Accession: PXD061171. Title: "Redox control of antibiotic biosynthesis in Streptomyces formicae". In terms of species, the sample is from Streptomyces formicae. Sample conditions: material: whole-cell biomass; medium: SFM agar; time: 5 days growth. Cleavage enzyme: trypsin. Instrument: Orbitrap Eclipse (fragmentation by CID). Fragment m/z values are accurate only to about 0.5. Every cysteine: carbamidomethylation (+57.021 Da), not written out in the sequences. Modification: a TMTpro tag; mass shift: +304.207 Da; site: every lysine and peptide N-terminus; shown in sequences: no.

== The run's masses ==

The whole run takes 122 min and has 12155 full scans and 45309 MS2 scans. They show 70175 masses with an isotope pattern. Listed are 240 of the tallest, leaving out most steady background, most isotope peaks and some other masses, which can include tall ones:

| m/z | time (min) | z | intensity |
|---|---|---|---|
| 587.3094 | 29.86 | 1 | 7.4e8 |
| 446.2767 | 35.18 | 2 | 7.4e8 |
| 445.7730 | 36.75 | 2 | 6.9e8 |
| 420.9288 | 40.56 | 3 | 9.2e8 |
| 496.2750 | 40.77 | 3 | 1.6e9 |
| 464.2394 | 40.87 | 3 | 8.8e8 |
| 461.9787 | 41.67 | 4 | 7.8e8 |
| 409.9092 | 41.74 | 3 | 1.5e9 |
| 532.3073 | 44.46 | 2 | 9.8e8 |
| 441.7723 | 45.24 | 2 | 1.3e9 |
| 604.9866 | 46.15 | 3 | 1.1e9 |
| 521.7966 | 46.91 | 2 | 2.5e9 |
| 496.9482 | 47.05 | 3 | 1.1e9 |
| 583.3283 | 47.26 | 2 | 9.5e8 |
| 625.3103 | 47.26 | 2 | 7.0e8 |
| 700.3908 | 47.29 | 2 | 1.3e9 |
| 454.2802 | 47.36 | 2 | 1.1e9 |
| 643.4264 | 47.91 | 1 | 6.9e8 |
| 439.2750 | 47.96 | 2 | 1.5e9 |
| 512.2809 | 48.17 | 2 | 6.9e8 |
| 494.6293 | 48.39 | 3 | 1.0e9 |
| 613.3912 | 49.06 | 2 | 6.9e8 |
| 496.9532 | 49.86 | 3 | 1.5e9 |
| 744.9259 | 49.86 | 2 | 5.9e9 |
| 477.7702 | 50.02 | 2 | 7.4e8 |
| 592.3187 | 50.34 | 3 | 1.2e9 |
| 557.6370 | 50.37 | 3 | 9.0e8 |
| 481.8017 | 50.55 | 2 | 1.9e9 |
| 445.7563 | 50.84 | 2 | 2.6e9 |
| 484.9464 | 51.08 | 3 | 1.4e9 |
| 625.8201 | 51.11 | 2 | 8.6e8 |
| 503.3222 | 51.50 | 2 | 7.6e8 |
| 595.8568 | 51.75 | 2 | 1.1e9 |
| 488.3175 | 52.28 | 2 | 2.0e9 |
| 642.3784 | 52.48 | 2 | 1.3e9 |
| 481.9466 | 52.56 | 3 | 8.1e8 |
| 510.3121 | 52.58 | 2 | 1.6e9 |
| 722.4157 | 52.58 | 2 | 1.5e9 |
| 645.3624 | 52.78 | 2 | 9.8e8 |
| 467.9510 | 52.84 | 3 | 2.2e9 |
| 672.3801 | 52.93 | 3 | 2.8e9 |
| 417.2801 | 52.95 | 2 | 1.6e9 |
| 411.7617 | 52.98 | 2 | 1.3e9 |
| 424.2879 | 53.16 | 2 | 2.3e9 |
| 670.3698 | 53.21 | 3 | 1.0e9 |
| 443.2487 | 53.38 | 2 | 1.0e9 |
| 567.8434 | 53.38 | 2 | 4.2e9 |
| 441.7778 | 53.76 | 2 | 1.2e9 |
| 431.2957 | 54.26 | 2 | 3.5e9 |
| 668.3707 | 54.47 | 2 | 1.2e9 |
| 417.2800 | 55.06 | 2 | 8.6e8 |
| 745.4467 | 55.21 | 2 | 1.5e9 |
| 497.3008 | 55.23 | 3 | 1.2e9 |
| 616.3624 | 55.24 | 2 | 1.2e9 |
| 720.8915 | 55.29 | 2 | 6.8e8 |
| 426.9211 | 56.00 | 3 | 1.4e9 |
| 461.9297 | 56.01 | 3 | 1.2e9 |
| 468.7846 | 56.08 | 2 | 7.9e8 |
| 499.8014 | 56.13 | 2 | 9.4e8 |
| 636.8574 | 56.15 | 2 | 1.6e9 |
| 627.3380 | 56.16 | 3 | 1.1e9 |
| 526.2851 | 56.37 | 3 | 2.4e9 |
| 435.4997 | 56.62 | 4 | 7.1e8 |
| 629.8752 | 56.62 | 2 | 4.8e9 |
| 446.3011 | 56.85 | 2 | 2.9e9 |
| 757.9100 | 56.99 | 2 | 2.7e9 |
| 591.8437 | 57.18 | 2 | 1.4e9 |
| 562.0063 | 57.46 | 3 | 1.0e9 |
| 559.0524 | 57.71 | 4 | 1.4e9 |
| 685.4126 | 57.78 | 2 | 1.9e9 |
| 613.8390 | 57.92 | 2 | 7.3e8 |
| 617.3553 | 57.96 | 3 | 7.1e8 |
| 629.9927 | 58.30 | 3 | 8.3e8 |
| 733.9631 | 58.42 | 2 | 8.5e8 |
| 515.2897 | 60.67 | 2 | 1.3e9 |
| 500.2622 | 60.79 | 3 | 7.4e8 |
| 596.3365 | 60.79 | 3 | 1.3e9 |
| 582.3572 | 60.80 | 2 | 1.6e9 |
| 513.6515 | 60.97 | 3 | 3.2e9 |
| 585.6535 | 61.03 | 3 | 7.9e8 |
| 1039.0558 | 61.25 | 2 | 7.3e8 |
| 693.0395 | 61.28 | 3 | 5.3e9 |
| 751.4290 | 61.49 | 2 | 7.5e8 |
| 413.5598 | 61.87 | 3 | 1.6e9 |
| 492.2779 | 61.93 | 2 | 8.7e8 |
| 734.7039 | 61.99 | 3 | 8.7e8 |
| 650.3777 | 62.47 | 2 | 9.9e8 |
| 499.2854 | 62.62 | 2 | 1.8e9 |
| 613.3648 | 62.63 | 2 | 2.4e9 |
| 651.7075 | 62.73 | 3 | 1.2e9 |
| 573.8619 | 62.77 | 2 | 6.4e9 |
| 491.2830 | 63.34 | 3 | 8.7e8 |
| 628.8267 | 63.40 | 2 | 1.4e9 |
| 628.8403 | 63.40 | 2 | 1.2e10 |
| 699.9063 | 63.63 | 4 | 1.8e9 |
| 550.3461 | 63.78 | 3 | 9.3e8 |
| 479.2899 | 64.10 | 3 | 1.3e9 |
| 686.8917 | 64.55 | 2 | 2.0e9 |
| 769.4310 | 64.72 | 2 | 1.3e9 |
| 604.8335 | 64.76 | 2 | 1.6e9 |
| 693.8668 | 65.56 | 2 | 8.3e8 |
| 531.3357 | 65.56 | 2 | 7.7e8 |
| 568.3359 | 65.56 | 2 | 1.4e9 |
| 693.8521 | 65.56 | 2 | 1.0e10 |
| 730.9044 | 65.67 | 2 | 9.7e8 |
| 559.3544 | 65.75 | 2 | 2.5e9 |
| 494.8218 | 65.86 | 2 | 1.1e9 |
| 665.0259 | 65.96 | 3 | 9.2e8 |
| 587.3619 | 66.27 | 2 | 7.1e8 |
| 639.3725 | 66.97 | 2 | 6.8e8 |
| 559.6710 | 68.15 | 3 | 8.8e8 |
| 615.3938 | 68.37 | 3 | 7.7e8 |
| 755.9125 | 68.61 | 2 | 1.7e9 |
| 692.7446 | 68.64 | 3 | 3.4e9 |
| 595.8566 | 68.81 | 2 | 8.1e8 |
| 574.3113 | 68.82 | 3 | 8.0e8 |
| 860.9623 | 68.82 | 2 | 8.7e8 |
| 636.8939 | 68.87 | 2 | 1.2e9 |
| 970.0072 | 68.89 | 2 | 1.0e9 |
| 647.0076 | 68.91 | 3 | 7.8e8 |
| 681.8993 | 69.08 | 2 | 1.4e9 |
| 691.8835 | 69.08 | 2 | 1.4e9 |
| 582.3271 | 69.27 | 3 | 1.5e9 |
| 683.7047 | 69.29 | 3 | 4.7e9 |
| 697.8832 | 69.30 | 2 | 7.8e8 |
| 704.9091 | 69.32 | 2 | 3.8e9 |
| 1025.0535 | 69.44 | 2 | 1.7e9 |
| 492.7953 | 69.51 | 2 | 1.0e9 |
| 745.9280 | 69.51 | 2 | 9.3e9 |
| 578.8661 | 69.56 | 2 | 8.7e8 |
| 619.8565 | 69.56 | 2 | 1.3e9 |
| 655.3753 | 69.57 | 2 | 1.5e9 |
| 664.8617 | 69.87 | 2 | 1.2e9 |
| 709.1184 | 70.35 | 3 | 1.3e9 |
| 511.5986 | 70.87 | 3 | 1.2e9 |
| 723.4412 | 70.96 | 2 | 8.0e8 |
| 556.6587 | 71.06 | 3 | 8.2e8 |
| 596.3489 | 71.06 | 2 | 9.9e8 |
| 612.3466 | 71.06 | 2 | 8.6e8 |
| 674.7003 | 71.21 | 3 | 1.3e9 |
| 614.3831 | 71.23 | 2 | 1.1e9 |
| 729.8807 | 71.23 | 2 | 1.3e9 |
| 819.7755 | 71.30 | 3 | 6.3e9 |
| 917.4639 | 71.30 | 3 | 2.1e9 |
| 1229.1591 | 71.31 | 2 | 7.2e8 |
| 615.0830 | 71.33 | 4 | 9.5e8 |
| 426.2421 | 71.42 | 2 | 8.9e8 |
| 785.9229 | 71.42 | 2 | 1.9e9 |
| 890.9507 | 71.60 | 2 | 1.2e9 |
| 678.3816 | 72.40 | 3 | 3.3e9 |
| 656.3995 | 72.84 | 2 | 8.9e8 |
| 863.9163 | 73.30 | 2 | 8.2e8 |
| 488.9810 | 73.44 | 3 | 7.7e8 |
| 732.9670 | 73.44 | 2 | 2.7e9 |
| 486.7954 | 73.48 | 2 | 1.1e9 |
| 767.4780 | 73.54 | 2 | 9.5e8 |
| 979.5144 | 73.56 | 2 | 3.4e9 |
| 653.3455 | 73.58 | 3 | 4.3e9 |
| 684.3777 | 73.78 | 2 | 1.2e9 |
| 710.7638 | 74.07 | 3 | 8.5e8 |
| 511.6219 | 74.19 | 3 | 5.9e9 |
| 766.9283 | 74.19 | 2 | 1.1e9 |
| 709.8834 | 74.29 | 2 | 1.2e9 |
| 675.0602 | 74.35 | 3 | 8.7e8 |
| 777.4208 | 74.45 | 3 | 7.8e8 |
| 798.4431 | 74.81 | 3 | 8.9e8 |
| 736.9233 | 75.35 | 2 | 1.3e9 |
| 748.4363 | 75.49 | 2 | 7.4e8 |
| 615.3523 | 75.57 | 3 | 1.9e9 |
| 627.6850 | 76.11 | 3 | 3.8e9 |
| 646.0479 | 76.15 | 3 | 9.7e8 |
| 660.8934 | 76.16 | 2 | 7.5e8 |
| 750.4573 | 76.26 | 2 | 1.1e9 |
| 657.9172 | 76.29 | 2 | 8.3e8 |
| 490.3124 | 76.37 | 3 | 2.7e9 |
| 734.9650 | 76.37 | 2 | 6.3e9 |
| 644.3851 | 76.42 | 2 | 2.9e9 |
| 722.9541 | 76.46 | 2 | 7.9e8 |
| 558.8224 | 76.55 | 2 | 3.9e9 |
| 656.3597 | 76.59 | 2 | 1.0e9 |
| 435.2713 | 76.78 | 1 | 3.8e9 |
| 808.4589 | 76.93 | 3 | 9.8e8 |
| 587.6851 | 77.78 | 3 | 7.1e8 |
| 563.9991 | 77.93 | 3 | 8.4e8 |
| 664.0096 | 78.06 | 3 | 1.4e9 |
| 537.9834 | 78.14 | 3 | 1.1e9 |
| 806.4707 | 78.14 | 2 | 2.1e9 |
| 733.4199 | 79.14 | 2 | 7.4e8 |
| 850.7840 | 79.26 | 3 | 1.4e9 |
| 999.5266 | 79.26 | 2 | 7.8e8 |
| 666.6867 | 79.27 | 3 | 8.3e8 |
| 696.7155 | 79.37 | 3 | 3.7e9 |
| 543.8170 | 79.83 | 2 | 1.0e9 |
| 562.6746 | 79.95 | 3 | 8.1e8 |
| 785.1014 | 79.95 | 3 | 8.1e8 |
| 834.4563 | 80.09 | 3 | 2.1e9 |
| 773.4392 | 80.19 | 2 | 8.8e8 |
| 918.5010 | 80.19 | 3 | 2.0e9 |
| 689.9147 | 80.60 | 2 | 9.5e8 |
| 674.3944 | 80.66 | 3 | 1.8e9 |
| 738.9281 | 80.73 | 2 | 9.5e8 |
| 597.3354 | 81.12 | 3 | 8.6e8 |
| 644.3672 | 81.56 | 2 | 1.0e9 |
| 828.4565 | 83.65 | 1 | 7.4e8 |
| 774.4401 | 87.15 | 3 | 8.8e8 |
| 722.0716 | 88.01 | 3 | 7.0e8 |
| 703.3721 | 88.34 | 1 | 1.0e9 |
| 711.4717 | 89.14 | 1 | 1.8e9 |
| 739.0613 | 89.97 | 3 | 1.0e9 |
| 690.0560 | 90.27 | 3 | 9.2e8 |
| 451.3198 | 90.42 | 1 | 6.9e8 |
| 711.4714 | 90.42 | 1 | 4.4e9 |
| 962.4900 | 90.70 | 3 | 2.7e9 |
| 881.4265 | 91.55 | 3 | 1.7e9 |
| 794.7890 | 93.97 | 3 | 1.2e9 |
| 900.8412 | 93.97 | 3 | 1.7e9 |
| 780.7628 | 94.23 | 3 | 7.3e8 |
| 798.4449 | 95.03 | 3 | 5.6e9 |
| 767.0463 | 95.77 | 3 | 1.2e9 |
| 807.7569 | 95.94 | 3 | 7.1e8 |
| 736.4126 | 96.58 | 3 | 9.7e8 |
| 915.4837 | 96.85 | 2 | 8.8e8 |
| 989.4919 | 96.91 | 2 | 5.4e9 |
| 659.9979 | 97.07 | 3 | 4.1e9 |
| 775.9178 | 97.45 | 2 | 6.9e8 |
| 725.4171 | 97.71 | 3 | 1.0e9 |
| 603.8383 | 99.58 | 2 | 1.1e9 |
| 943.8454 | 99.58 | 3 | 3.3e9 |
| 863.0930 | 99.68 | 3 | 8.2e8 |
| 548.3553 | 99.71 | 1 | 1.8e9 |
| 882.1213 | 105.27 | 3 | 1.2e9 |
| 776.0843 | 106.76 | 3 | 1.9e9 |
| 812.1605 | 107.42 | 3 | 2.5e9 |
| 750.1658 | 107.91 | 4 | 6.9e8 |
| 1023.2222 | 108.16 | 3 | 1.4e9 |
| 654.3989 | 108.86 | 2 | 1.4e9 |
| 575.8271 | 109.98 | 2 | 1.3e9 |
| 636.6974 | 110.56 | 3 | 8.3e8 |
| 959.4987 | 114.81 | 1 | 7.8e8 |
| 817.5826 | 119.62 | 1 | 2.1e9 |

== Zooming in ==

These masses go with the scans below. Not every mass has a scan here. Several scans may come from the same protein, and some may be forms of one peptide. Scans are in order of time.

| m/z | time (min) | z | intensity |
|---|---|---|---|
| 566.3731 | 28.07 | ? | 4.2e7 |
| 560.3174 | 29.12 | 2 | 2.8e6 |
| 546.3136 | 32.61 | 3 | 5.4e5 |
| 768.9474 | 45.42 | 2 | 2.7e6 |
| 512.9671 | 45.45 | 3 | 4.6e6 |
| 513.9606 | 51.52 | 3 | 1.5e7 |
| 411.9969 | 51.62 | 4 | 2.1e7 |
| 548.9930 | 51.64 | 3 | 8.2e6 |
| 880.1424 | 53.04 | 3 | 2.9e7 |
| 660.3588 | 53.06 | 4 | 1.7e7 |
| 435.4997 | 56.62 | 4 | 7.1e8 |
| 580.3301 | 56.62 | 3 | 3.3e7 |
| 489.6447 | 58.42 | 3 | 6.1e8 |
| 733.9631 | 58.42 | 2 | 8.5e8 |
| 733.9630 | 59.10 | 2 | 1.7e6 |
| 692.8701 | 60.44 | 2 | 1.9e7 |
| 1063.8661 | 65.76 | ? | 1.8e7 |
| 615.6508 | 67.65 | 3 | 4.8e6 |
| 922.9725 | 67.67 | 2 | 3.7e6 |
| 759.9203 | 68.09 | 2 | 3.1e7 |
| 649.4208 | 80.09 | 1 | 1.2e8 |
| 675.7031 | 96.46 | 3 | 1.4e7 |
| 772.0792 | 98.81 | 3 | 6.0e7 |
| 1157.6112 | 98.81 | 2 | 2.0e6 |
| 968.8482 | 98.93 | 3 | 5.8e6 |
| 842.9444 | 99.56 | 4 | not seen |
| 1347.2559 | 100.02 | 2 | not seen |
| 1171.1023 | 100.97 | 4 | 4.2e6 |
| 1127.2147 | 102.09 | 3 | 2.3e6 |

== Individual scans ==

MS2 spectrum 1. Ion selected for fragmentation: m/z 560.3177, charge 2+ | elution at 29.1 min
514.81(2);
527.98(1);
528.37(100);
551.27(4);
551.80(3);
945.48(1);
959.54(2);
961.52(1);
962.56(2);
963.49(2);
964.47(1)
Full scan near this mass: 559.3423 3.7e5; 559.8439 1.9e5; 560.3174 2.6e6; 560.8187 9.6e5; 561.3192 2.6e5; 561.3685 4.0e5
Candidate peptides:
1. GM[Oxidation]VHTVR (tentative)
Protein: Large ribosomal subunit protein uL30 (rpmD, A0A291QDP3), if the peptide is right
Peak labels:
m/z 551.27: parent-H2O^2
m/z 945.48: b6

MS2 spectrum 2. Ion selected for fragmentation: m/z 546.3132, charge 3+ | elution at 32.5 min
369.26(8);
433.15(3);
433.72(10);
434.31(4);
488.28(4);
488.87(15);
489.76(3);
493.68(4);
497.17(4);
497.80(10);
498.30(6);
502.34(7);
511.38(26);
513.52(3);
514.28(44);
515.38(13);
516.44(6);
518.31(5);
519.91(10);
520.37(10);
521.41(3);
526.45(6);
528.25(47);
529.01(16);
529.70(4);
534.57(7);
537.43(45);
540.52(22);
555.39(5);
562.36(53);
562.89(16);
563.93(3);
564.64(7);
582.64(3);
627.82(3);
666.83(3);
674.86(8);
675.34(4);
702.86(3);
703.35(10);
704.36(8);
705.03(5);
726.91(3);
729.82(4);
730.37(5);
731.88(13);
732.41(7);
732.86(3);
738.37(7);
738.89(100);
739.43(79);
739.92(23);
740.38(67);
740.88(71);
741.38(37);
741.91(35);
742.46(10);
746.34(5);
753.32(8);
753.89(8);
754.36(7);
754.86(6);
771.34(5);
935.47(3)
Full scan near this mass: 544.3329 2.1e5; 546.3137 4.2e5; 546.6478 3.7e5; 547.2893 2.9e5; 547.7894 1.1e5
Candidate peptides:
1. KEQEPQGGR (confident)
Protein: Putative oxidoreductase (KY5_2289, A0A291Q748)
Peak labels:
m/z 562.36: b4^2
m/z 514.28: y5
m/z 540.52: parent-H2O^3
m/z 731.88: b8^2
m/z 515.38: y5 iso1
m/z 703.35: b7^2
m/z 497.80: b3^2
m/z 433.72: b2^2
m/z 753.32: y7-H2O
m/z 369.26: b1^2
m/z 771.34: y7

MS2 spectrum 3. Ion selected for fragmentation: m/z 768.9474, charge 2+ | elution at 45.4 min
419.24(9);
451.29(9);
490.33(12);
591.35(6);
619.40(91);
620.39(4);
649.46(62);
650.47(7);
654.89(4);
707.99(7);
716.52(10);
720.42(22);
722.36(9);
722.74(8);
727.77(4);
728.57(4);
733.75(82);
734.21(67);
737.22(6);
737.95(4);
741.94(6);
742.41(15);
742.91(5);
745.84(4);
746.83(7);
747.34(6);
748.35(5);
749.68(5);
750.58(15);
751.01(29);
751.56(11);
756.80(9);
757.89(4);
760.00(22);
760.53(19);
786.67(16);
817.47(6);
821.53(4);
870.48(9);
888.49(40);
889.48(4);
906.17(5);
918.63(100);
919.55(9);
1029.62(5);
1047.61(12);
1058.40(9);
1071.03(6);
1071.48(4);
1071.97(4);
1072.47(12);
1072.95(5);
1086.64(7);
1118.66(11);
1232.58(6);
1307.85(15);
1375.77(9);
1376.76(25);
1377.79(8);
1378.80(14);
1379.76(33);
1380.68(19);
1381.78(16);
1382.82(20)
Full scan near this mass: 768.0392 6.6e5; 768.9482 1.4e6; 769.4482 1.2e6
Candidate peptides:
1. NAEPTAPTK (confident)
Protein: Putative oxidoreductase (KY5_2289, A0A291Q748)
Peak labels:
m/z 918.63: y6
m/z 619.40: b3
m/z 649.46: y3
m/z 888.49: b6
m/z 720.42: y4
m/z 760.00: parent-H2O^2
m/z 490.33: b2
m/z 1047.61: y7
m/z 1118.66: y8
m/z 716.52: b4
m/z 870.48: b6-H2O
m/z 419.24: b1
m/z 919.55: y6 iso1
m/z 451.29: y1
m/z 650.47: y3 iso1
m/z 1086.64: b8
m/z 817.47: b5
m/z 591.35: a3
m/z 1029.62: y7-H2O
m/z 620.39: b3 iso1
m/z 889.48: b6 iso1
m/z 821.53: y5

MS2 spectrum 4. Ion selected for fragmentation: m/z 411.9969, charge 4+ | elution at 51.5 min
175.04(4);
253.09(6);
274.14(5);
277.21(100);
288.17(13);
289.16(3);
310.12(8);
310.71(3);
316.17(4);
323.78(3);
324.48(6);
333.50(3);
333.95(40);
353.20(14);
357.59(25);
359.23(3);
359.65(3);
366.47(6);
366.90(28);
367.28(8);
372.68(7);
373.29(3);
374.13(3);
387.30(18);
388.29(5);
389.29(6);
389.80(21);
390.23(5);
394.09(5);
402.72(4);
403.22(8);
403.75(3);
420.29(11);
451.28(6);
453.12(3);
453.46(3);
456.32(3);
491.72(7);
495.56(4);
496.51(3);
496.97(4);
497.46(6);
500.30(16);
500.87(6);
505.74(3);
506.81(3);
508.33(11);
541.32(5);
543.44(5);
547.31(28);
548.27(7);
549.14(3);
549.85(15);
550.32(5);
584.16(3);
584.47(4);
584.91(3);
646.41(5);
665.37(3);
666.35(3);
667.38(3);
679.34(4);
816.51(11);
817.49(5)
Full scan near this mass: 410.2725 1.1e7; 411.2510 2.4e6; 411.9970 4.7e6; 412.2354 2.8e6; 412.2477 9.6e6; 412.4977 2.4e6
Candidate peptides:
1. RRPDVAVCVLR (confident)
Protein: Putative epimerase (KY5_4533, A0A291QCW8)
Peak labels:
m/z 333.95: b6^3
m/z 366.90: b7^3
m/z 547.31: y4
m/z 357.59: b3^2
m/z 387.30: y3
m/z 500.30: b6^2
m/z 549.85: b7^2
m/z 288.17: y2
m/z 816.51: y7
m/z 420.29: b8^3
m/z 548.27: y4 iso1
m/z 388.29: y3 iso1
m/z 817.49: y7 iso1
m/z 646.41: y5
m/z 175.04: y1

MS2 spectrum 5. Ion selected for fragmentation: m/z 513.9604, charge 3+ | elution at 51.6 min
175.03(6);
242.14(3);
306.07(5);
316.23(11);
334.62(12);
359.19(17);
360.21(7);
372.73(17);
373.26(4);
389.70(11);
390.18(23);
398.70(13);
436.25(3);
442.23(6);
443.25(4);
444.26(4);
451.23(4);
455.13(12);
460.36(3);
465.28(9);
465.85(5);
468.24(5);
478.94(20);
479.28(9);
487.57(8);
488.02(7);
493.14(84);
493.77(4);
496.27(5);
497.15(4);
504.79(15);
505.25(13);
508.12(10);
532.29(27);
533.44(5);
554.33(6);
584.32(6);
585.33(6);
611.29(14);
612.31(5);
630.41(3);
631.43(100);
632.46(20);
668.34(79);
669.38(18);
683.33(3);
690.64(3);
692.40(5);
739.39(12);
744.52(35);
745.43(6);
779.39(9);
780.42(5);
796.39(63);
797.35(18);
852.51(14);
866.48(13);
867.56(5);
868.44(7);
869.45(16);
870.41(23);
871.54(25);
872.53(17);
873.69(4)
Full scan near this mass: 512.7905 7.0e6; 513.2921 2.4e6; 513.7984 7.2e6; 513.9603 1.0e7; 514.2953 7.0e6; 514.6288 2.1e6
Candidate peptides:
1. LNVIQGGGHNAR (confident)
Protein: Esterase (KY5_4640c, A0A291QDL6)
Peak labels:
m/z 631.43: b3
m/z 668.34: y7
m/z 796.39: y8
m/z 744.52: b4
m/z 532.29: b2
m/z 632.46: b3 iso1
m/z 797.35: y8 iso1
m/z 669.38: y7 iso1
m/z 504.79: y10^2
m/z 611.29: y6
m/z 398.70: y8^2
m/z 334.62: y7^2
m/z 455.13: y9^2
m/z 316.23: b3^2
m/z 508.12: parent-H2O^3
m/z 465.28: b6^2
m/z 779.39: y8-NH3
m/z 479.28: y4-H2O
m/z 745.43: b4 iso1
m/z 175.03: y1
m/z 554.33: y5
m/z 612.31: y6 iso1
m/z 306.07: y6^2
m/z 533.44: b2 iso1
m/z 780.42: y8-NH3 iso1
m/z 493.77: b7^2
m/z 683.33: b11^2

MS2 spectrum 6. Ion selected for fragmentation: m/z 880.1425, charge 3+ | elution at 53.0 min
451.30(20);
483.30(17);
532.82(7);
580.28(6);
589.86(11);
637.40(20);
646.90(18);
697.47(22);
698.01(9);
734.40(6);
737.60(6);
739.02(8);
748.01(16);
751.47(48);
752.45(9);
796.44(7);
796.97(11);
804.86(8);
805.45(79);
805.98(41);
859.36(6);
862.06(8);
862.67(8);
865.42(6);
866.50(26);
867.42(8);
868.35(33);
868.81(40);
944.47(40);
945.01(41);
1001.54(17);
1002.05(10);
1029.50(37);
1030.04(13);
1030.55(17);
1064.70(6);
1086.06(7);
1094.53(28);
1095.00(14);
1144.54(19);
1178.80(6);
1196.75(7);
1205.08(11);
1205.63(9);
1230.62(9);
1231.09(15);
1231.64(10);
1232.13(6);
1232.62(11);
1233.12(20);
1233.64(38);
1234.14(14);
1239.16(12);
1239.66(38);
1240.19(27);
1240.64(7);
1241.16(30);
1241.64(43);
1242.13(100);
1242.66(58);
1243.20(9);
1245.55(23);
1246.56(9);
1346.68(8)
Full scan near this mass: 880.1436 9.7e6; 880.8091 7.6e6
Candidate peptides:
1. KVEVNNTTDYDNGEK (confident)
Protein: L-arabinose-binding periplasmic protein AraF (KY5_6804c, A0A291QJR7)
Peak labels:
m/z 805.45: b9^2
m/z 751.47: y4
m/z 944.47: b11^2
m/z 1029.50: y6
m/z 1094.53: b14^2
m/z 866.50: y5
m/z 1245.55: y8
m/z 697.47: b7^2
m/z 451.30: y1
m/z 637.40: y3
m/z 1144.54: y7
m/z 646.90: b6^2
m/z 483.30: b3^2
m/z 1001.54: b12^2
m/z 748.01: b8^2
m/z 1030.04: b13^2
m/z 589.86: b5^2
m/z 1246.56: y8 iso1
m/z 752.45: y4 iso1
m/z 739.02: b8-H2O^2
m/z 1346.68: y9
m/z 867.42: y5 iso1
m/z 532.82: b4^2
m/z 796.44: b9-H2O^2
m/z 1178.80: b5
m/z 734.40: y4-NH3
m/z 1064.70: b4
m/z 737.60: b1
m/z 580.28: y2

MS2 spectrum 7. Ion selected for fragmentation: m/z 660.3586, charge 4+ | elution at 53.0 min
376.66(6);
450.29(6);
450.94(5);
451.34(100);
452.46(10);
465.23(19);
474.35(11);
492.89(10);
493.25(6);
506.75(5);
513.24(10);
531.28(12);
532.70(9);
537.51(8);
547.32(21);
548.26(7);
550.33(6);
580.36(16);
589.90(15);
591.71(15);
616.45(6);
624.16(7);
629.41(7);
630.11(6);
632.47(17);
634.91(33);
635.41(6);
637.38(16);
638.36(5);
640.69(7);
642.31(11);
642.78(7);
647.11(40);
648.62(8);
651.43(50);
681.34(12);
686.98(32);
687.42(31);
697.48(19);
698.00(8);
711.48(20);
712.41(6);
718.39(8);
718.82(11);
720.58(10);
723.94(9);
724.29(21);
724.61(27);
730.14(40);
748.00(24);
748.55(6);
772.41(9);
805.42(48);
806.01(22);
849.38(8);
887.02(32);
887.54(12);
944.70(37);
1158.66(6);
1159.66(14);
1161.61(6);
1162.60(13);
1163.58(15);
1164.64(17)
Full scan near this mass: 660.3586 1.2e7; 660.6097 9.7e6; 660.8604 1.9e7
The same neutral mass as scan 6, in a different charge state and at about the same time. The peaks in common include that scan's b6^2, b7^2, b8^2, b9^2, b11^2, y1, y2 and y3.
Candidate peptides:
1. KVEVNNTTDYDNGEK (confident)
Protein: L-arabinose-binding periplasmic protein AraF (KY5_6804c, A0A291QJR7)
Peak labels:
m/z 451.34: y1
m/z 805.42: b9^2
m/z 647.11: b6^2
m/z 944.70: b11^2
m/z 887.02: b10^2
m/z 748.00: b8^2
m/z 697.48: b7^2
m/z 580.36: y2
m/z 637.38: y3
m/z 589.90: b5^2
m/z 452.46: y1 iso1
m/z 849.38: y5-NH3
m/z 638.36: y3 iso1

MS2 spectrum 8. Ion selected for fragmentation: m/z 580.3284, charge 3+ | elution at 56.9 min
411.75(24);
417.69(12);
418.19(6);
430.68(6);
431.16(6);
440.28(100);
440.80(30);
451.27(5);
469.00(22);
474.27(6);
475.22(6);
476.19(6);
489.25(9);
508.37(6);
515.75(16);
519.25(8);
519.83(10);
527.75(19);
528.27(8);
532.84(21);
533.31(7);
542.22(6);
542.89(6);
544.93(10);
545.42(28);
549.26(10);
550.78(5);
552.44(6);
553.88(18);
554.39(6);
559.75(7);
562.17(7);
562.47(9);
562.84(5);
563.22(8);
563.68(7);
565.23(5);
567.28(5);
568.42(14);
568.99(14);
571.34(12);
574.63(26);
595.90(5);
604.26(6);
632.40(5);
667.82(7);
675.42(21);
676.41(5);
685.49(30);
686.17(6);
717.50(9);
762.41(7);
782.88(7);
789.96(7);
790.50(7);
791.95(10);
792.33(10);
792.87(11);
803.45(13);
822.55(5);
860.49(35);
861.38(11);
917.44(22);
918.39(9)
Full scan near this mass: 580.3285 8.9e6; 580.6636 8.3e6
Candidate peptides:
1. IGPIHNQAQAVMR (confident)
Protein: Arsenical pump-driving ATPase (KY5_4333c, A0A291QCC1)
Peak labels:
m/z 685.49: b4
m/z 574.63: parent-H2O^3
m/z 411.75: b5^2
m/z 917.44: y8
m/z 469.00: b6^2
m/z 532.84: b7^2
m/z 675.42: y6
m/z 527.75: y9^2
m/z 568.42: b8^2
m/z 803.45: y7
m/z 717.50: b11^2
m/z 918.39: y8 iso1
m/z 418.19: b1
m/z 554.39: b3-H2O
m/z 604.26: y5
m/z 822.55: b5
m/z 676.41: y6 iso1

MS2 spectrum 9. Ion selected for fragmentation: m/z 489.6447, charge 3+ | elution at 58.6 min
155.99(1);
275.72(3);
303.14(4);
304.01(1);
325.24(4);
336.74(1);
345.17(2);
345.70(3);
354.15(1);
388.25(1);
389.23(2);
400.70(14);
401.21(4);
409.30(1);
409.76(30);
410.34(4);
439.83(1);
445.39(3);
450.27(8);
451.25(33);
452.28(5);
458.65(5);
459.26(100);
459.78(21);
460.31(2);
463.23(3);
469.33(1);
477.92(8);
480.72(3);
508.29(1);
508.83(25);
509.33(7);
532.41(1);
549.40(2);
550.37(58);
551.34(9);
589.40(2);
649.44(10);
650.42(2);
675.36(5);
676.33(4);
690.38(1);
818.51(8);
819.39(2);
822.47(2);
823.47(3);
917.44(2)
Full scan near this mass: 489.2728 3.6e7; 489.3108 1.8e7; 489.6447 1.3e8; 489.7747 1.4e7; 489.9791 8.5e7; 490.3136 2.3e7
Candidate peptides:
1. GINTQVVK (fairly confident)
Protein: Large ribosomal subunit protein uL30 (rpmD, A0A291QDP3)
Peak labels:
m/z 459.26: b6^2
m/z 550.37: y2
m/z 451.25: y1
m/z 409.76: b5^2
m/z 508.83: b7^2
m/z 400.70: b5-H2O^2
m/z 649.44: y3
m/z 551.34: y2 iso1
m/z 818.51: b5
m/z 450.27: b6-H2O^2
m/z 452.28: y1 iso1
m/z 325.24: y3^2
m/z 275.72: y2^2
m/z 345.70: b4^2
m/z 589.40: b3
m/z 917.44: b6
m/z 819.39: b5 iso1
m/z 650.42: y3 iso1
m/z 690.38: b4

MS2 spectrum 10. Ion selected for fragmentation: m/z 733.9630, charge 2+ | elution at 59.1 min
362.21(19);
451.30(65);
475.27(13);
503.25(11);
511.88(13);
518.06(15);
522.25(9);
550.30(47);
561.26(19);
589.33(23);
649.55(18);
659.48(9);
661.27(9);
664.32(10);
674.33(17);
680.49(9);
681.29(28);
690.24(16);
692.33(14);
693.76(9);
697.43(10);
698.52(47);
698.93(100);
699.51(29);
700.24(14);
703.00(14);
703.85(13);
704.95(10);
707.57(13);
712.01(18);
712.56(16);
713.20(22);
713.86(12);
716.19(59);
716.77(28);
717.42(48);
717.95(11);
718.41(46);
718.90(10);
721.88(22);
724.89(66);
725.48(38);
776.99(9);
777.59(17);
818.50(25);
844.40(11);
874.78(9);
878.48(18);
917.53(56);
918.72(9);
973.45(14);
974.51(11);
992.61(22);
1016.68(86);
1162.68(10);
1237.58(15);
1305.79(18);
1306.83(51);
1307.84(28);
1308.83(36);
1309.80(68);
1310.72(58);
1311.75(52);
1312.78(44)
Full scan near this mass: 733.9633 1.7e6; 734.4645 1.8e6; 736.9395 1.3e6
Same neutral mass as scan 9, at another charge. Shared peaks include scan 9's b3, b5, b6, y1, y2 and y3.
Candidate peptides:
1. GINTQVVK (confident)
Protein: Large ribosomal subunit protein uL30 (rpmD, A0A291QDP3)
Peak labels:
m/z 1016.68: b7
m/z 724.89: parent-H2O^2
m/z 451.30: y1
m/z 917.53: b6
m/z 550.30: y2
m/z 818.50: b5
m/z 589.33: b3
m/z 992.61: y6
m/z 362.21: b1
m/z 878.48: y5
m/z 649.55: y3
m/z 777.59: y4
m/z 475.27: b2
m/z 918.72: b6 iso1

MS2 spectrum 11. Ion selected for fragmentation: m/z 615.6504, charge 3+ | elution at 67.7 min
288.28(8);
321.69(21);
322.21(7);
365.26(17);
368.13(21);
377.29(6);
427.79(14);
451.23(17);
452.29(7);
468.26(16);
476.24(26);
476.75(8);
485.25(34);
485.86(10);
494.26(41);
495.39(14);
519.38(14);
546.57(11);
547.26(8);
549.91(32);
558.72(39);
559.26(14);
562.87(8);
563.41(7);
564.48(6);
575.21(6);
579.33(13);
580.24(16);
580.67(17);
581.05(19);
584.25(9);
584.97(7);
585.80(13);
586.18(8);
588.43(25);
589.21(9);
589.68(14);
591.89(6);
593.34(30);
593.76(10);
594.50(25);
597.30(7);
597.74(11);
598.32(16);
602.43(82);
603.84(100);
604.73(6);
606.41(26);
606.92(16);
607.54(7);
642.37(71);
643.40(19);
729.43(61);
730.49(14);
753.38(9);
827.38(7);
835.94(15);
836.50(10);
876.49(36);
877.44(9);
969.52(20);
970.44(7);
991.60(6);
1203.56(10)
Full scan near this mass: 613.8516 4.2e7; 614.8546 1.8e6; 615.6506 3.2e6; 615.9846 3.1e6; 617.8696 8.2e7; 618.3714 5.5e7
Candidate peptides:
1. TLSM[Oxidation]TDFSPEQIR (confident)
Protein: Putative epimerase (KY5_4533, A0A291QCW8)
Peak labels:
m/z 602.43: b8^2
m/z 642.37: y5
m/z 729.43: y6
m/z 558.72: b7^2
m/z 876.49: y7
m/z 485.25: b6^2
m/z 549.91: b7-H2O^2
m/z 593.34: b8-H2O^2
m/z 476.24: b6-H2O^2
m/z 606.41: b3
m/z 588.43: b3-H2O
m/z 321.69: y5^2
m/z 969.52: b6
m/z 643.40: y5 iso1
m/z 365.26: y6^2
m/z 835.94: b12^2
m/z 519.38: b2
m/z 730.49: y6 iso1
m/z 1203.56: b8
m/z 877.44: y7 iso1
m/z 753.38: b4
m/z 547.26: y9^2
m/z 288.28: y2
m/z 970.44: b6 iso1
m/z 377.29: b4^2
m/z 991.60: y8

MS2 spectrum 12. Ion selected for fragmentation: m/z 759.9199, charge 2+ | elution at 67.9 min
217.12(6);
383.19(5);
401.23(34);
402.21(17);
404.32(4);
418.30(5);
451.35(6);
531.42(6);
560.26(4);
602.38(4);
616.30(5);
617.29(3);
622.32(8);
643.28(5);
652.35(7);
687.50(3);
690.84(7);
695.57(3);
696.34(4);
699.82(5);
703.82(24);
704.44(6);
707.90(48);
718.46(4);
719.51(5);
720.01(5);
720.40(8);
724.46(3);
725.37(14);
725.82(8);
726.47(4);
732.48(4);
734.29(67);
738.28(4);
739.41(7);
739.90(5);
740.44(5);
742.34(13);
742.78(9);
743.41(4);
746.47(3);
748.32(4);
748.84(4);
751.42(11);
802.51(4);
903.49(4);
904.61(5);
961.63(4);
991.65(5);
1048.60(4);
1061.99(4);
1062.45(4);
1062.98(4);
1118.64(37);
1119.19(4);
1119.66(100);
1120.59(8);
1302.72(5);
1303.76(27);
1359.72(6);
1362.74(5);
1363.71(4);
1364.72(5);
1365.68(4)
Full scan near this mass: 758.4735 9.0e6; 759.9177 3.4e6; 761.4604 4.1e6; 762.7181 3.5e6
Candidate peptides:
1. VIGEVTSGAPSPT (confident)
Protein: Aminomethyltransferase (gcvT, A0A291QGS8)
Peak labels:
m/z 1118.64: b9
m/z 401.23: y4
m/z 217.12: y2
m/z 1302.72: b11
m/z 616.30: y7
m/z 383.19: y4-H2O
m/z 404.32: b1
m/z 903.49: b6
m/z 802.51: b5

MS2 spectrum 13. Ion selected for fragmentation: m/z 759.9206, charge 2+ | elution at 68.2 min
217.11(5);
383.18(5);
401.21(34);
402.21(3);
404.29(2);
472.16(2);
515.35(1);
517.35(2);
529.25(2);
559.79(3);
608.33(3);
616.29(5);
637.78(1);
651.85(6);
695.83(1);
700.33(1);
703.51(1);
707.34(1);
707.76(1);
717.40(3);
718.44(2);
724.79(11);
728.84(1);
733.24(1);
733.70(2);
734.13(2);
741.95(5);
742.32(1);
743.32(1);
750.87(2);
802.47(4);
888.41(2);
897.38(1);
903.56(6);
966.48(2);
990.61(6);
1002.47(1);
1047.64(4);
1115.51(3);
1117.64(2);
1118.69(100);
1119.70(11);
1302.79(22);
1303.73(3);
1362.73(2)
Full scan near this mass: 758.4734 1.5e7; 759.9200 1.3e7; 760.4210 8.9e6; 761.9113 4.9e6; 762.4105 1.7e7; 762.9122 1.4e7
The same precursor as scan 12 and at about the same time. Recurring here: that scan's b1, b5, b6, b9, b11, y2, y4 and y7.
Candidate peptides:
1. VIGEVTSGAPSPT (confident)
Protein: Aminomethyltransferase (gcvT, A0A291QGS8)
Peak labels:
m/z 1118.69: b9
m/z 401.21: y4
m/z 1302.79: b11
m/z 1119.70: b9 iso1
m/z 903.56: b6
m/z 990.61: b7
m/z 383.18: y4-H2O
m/z 217.11: y2
m/z 616.29: y7
m/z 1047.64: b8
m/z 802.47: b5
m/z 717.40: y8
m/z 1303.73: b11 iso1
m/z 1115.51: y12
m/z 402.21: y4 iso1
m/z 750.87: parent-H2O^2
m/z 529.25: y6
m/z 718.44: y8 iso1
m/z 404.29: b1
m/z 517.35: b2

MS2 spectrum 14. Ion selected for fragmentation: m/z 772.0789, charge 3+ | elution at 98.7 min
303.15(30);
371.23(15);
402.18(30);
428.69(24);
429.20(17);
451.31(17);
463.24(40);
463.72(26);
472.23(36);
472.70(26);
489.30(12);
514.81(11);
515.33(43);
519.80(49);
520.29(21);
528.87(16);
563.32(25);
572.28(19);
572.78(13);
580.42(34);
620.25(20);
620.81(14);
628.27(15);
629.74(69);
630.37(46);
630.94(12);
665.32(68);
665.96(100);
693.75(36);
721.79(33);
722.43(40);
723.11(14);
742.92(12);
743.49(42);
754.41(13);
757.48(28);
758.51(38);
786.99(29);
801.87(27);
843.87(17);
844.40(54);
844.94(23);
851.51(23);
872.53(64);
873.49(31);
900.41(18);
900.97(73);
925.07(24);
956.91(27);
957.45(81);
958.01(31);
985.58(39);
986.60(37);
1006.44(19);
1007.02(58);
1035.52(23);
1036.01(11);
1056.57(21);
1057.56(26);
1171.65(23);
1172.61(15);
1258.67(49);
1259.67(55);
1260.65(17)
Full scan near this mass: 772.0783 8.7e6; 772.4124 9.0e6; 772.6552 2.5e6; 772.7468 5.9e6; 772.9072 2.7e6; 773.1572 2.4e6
Candidate peptides:
1. AIHDDSISDALDEILVGAR (confident)
Protein: Rossmann fold nucleotide-binding protein (KY5_5805c, A0A291QHA3)
Peak labels:
m/z 957.45: b15^2
m/z 629.74: b9^2 or y12^2
m/z 665.32: b10^2
m/z 872.53: y8
m/z 1007.02: b16^2
m/z 844.40: b13^2
m/z 1258.67: y12 or b9
m/z 515.33: y5
m/z 985.58: y9
m/z 472.23: b6^2
m/z 721.79: b11^2
m/z 873.49: y8 iso1
m/z 402.18: y4
m/z 303.15: y3
m/z 757.48: y7
m/z 428.69: b5^2
m/z 844.94: y16^2
m/z 1171.65: y11
m/z 1035.52: b17^2
m/z 1056.57: y10 or b7
m/z 572.28: b8^2
m/z 900.41: b14^2
m/z 528.87: y10^2 or b7^2
m/z 371.23: b4^2
m/z 1172.61: y11 iso1
m/z 620.81: b9-H2O^2 or y12-H2O^2
m/z 489.30: b2

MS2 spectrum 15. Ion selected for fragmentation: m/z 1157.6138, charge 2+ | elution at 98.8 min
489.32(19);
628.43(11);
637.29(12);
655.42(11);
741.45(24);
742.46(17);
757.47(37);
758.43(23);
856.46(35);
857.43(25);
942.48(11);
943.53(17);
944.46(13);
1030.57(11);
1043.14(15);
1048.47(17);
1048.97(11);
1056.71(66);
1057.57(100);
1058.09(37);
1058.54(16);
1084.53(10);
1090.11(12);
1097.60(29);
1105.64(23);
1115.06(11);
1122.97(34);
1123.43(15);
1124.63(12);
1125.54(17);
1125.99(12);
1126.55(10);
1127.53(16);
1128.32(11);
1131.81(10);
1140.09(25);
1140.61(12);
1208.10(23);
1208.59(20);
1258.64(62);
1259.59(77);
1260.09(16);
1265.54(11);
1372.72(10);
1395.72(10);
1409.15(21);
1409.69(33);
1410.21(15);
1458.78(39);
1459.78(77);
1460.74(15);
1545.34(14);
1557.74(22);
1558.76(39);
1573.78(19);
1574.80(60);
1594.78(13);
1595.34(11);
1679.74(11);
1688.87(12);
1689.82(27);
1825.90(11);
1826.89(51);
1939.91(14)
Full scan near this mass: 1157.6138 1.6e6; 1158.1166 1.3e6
Candidate peptides:
1. AIHDDSISDALDEILVGAR (confident)
Protein: Rossmann fold nucleotide-binding protein (KY5_5805c, A0A291QHA3)
Peak labels:
m/z 1056.71: y10
m/z 1258.64: y12
m/z 1458.78: y14
m/z 757.47: y7
m/z 856.46: b5
m/z 741.45: b4
m/z 758.43: y7 iso1
m/z 1557.74: b12
m/z 489.32: b2
m/z 1573.78: y15
m/z 1125.54: b8-H2O
m/z 943.53: b6
m/z 944.46: b6 iso1
m/z 1688.87: y16
m/z 1825.90: y17
m/z 628.43: y6

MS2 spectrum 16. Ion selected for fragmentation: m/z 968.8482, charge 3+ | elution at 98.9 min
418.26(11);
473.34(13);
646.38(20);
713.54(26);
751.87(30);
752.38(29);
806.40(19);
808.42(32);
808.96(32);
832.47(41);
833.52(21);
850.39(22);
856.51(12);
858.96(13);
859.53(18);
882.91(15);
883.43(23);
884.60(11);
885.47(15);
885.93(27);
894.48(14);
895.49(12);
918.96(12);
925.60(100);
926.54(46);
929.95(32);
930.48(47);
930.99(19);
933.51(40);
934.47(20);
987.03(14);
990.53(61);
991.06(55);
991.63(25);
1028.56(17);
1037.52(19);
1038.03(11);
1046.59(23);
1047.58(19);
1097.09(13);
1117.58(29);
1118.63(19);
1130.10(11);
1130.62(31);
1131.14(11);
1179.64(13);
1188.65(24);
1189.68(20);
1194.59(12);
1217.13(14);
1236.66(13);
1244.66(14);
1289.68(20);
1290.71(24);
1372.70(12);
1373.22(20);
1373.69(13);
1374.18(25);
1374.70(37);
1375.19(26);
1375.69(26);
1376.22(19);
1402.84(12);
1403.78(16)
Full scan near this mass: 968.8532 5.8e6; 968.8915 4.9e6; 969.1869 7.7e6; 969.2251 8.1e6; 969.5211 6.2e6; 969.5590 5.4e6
Candidate peptides:
1. LEAGMPLYGHELTAALTPFDAGLGR (confident)
Protein: Aminomethyltransferase (gcvT, A0A291QGS8)
Peak labels:
m/z 930.48: b15^2
m/z 832.47: y8
m/z 933.51: y9
m/z 808.42: b12^2
m/z 751.87: b11^2
m/z 1117.58: y11
m/z 1188.65: y12
m/z 1046.59: y10
m/z 833.52: y8 iso1
m/z 1289.68: y13
m/z 1189.68: y12 iso1
m/z 934.47: y9 iso1
m/z 806.40: b5
m/z 1118.63: y11 iso1
m/z 1047.58: y10 iso1
m/z 885.47: b6-H2O or b14-H2O^2
m/z 987.03: b16^2
m/z 894.48: b14^2
m/z 858.96: b13^2
m/z 473.34: y5
m/z 1373.69: b10
m/z 1179.64: b8 or y23^2
m/z 1236.66: b9
m/z 1402.84: y14
m/z 418.26: b1

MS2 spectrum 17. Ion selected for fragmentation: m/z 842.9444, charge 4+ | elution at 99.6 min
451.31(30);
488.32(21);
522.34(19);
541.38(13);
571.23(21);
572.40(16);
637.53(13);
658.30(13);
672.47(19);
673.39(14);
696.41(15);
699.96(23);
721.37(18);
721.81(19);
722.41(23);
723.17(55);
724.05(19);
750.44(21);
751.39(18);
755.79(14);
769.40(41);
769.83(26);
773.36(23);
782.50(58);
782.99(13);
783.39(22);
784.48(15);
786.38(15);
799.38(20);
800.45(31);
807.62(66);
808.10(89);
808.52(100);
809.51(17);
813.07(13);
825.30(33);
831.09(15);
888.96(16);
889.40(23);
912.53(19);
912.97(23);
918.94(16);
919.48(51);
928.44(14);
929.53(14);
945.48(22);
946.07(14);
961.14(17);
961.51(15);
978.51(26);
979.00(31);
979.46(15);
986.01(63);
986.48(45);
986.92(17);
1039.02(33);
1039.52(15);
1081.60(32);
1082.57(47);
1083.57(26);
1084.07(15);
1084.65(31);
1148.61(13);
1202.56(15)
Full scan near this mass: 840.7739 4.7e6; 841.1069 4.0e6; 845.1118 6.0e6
Candidate peptides:
1. SPETAVHLVTLLEEM[Oxidation]PVQETADGIAELR (fairly confident)
Protein: Arsenical pump-driving ATPase (KY5_4333c, A0A291QCC1)
Peak labels:
m/z 986.01: b15^2
m/z 889.40: b6
m/z 773.36: y7 or y14^2
m/z 945.48: y9
m/z 488.32: y4
m/z 912.53: b14^2
m/z 1084.07: b17^2
m/z 1202.56: y11
m/z 928.44: y9-NH3
m/z 658.30: y6

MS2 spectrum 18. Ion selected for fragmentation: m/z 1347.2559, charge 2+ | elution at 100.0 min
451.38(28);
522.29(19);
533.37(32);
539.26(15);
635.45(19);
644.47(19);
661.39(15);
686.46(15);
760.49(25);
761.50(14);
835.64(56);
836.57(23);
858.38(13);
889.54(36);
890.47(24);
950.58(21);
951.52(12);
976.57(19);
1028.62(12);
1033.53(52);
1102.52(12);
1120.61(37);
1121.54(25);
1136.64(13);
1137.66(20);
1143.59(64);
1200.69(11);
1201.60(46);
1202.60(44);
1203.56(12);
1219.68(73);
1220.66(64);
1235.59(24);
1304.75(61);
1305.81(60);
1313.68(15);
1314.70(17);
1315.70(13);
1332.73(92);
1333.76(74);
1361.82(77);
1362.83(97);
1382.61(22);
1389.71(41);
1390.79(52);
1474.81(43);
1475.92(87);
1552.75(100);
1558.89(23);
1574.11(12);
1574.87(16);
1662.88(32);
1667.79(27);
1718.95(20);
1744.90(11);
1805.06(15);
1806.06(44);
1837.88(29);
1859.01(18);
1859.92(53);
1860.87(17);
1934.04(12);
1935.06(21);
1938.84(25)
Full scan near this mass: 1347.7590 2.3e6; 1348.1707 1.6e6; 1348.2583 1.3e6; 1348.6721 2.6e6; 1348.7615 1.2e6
Candidate peptides:
1. LDAGVESGSVIGPAWDSLLAK (confident)
Protein: biotin carboxylase (KY5_5057c, A0A291QF60)
Peak labels:
m/z 1332.73: b11
m/z 1361.82: y10
m/z 1333.76: b11 iso1
m/z 1219.68: b10
m/z 1220.66: b10 iso1
m/z 1304.75: y9
m/z 1305.81: y9 iso1
m/z 835.64: y5
m/z 1033.53: b8
m/z 1474.81: y11
m/z 1389.71: b12
m/z 1120.61: b9
m/z 889.54: b6
m/z 533.37: b2
m/z 451.38: y1
m/z 760.49: b5
m/z 1121.54: b9 iso1
m/z 890.47: b6 iso1
m/z 836.57: y5 iso1
m/z 950.58: y6
m/z 976.57: b7
m/z 635.45: y3
m/z 522.29: y2
m/z 1859.01: b16
m/z 1314.70: b11-H2O
m/z 1805.06: y15
m/z 661.39: b4
m/z 761.50: b5 iso1
m/z 1315.70: b11-H2O iso1
m/z 1136.64: y7
m/z 1574.11: y12
m/z 1934.04: y16
m/z 1102.52: b9-H2O
m/z 951.52: y6 iso1

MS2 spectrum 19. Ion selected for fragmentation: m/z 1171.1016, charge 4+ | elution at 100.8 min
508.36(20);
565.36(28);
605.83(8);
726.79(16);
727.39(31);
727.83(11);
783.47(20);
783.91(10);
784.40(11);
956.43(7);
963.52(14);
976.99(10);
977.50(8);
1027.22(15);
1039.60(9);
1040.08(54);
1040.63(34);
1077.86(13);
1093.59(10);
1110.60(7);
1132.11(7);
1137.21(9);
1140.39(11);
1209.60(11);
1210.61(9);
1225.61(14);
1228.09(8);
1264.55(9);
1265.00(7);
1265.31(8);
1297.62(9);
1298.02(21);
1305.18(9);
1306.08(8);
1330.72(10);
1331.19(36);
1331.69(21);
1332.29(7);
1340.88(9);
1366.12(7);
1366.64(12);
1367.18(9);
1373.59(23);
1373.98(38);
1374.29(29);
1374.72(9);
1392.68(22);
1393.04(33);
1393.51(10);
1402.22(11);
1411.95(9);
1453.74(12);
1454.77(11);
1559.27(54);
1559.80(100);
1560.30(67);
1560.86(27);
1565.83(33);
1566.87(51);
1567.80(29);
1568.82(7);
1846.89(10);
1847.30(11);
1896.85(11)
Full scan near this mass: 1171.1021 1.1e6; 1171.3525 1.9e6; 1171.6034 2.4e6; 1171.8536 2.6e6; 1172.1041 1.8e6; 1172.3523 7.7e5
Candidate peptides:
1. WIETEFVNEIPAFAAPAADAETDEEPGRETVVVEVGGK (tentative)
Protein: biotin carboxylase (KY5_5057c, A0A291QF60), if the peptide is right
Peak labels:
m/z 1559.27: y28^2
m/z 1565.83: b10
m/z 565.36: y3
m/z 783.47: b10^2
m/z 508.36: y2
m/z 963.52: b5
m/z 1209.60: b7
m/z 1039.60: y28^3
m/z 1366.12: y24^2
m/z 1110.60: b6

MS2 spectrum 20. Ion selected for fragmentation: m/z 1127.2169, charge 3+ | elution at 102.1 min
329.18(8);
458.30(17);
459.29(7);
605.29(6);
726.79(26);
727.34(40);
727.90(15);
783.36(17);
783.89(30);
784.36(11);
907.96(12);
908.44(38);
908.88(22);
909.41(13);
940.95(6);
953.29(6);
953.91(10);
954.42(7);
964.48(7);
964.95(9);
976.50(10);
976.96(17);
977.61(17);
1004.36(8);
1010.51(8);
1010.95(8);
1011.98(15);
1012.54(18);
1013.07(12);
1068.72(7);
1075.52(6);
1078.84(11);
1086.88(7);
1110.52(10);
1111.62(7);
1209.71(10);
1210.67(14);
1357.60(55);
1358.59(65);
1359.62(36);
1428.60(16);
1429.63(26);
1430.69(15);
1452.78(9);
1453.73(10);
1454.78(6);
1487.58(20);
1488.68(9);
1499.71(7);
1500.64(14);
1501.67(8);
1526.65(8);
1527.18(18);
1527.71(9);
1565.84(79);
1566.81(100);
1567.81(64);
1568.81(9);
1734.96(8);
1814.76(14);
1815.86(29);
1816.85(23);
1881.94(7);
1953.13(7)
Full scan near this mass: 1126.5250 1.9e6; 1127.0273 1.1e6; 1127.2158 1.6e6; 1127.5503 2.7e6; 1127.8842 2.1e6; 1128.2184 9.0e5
Candidate peptides:
1. WIETEFVNEIPAFAAPAADAETDEEPGR (fairly confident)
Protein: biotin carboxylase (KY5_5057c, A0A291QF60)
Peak labels:
m/z 1565.84: b10
m/z 1357.60: y13
m/z 727.34: b9^2
m/z 458.30: y4
m/z 976.96: b14^2
m/z 1428.60: y14
m/z 1011.98: b15^2
m/z 1814.76: y18
m/z 907.96: y18^2
m/z 1209.71: b7
m/z 1110.52: b6
m/z 1452.78: b9
m/z 964.95: y19^2
m/z 1526.65: b25^2
m/z 329.18: y3
m/z 1499.71: y15
m/z 459.29: y4 iso1
m/z 1111.62: b6 iso1
m/z 940.95: b13^2
m/z 605.29: b7^2

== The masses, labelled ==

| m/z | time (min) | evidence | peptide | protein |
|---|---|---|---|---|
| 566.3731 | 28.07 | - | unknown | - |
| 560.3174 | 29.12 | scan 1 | GM[Oxidation]VHTVR (uncertain) | rpmD, if the peptide is right |
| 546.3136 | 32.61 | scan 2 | KEQEPQGGR | Putative oxidoreductase (A0A291Q748) |
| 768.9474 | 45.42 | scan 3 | NAEPTAPTK | Putative oxidoreductase (A0A291Q748) |
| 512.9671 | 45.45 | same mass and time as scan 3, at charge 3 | NAEPTAPTK | Putative oxidoreductase (A0A291Q748) |
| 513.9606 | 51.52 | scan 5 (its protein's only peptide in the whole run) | LNVIQGGGHNAR | Esterase (A0A291QDL6) (rests on one peptide) |
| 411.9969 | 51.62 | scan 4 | RRPDVAVCVLR | Putative epimerase (A0A291QCW8) |
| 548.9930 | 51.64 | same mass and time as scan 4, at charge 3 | RRPDVAVCVLR | Putative epimerase (A0A291QCW8) |
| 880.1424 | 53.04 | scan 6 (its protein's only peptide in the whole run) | KVEVNNTTDYDNGEK | L-arabinose-binding periplasmic protein AraF (A0A291QJR7) (rests on one peptide) |
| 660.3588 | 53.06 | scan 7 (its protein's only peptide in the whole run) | KVEVNNTTDYDNGEK | L-arabinose-binding periplasmic protein AraF (A0A291QJR7) (rests on one peptide) |
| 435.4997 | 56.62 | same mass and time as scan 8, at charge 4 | IGPIHNQAQAVMR | Arsenical pump-driving ATPase (A0A291QCC1) |
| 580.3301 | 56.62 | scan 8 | IGPIHNQAQAVMR | Arsenical pump-driving ATPase (A0A291QCC1) |
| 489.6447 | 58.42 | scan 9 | GINTQVVK | rpmD |
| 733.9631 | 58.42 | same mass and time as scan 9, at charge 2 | GINTQVVK | rpmD |
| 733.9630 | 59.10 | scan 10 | GINTQVVK | rpmD |
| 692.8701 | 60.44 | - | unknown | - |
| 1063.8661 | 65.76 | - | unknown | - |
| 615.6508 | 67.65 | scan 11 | TLSM[Oxidation]TDFSPEQIR | Putative epimerase (A0A291QCW8) |
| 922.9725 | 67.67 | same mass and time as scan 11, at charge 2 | TLSM[Oxidation]TDFSPEQIR | Putative epimerase (A0A291QCW8) |
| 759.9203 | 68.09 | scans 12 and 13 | VIGEVTSGAPSPT | gcvT |
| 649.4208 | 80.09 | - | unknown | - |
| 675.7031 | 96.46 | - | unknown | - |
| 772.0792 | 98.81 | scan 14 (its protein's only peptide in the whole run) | AIHDDSISDALDEILVGAR | Rossmann fold nucleotide-binding protein (A0A291QHA3) (rests on one peptide) |
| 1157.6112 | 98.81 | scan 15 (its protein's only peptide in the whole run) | AIHDDSISDALDEILVGAR | Rossmann fold nucleotide-binding protein (A0A291QHA3) (rests on one peptide) |
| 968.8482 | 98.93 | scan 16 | LEAGMPLYGHELTAALTPFDAGLGR | gcvT |
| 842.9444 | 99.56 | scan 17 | SPETAVHLVTLLEEM[Oxidation]PVQETADGIAELR | Arsenical pump-driving ATPase (A0A291QCC1) |
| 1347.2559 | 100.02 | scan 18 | LDAGVESGSVIGPAWDSLLAK | biotin carboxylase (A0A291QF60) |
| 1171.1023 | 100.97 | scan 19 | WIETEFVNEIPAFAAPAADAETDEEPGRETVVVEVGGK (uncertain) | biotin carboxylase (A0A291QF60), if the peptide is right |
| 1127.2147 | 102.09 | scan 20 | WIETEFVNEIPAFAAPAADAETDEEPGR | biotin carboxylase (A0A291QF60) |

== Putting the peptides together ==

- Scans 2 and 3: 2 peptides of Putative oxidoreductase (KY5_2289, A0A291Q748). These scans cover residues 2-10 and 135-143 of its 257 residues.
- Scans 4 and 11: 2 peptides of Putative epimerase (KY5_4533, A0A291QCW8). These scans cover residues 162-172 and 271-283 of its 349 residues.
- Scans 8 and 17: 2 peptides of Arsenical pump-driving ATPase (KY5_4333c, A0A291QCC1). These scans cover residues 166-178 and 182-209 of its 326 residues.
- Scans 12, 13 and 16: 2 peptides of Aminomethyltransferase (gcvT, A0A291QGS8). These scans cover residues 236-260 and 317-329 of its 374 residues.
- Scans 18 and 20: 2 peptides of biotin carboxylase (KY5_5057c, A0A291QF60). These scans cover residues 365-385 and 445-472 of its 591 residues. Scan 19 may belong here too.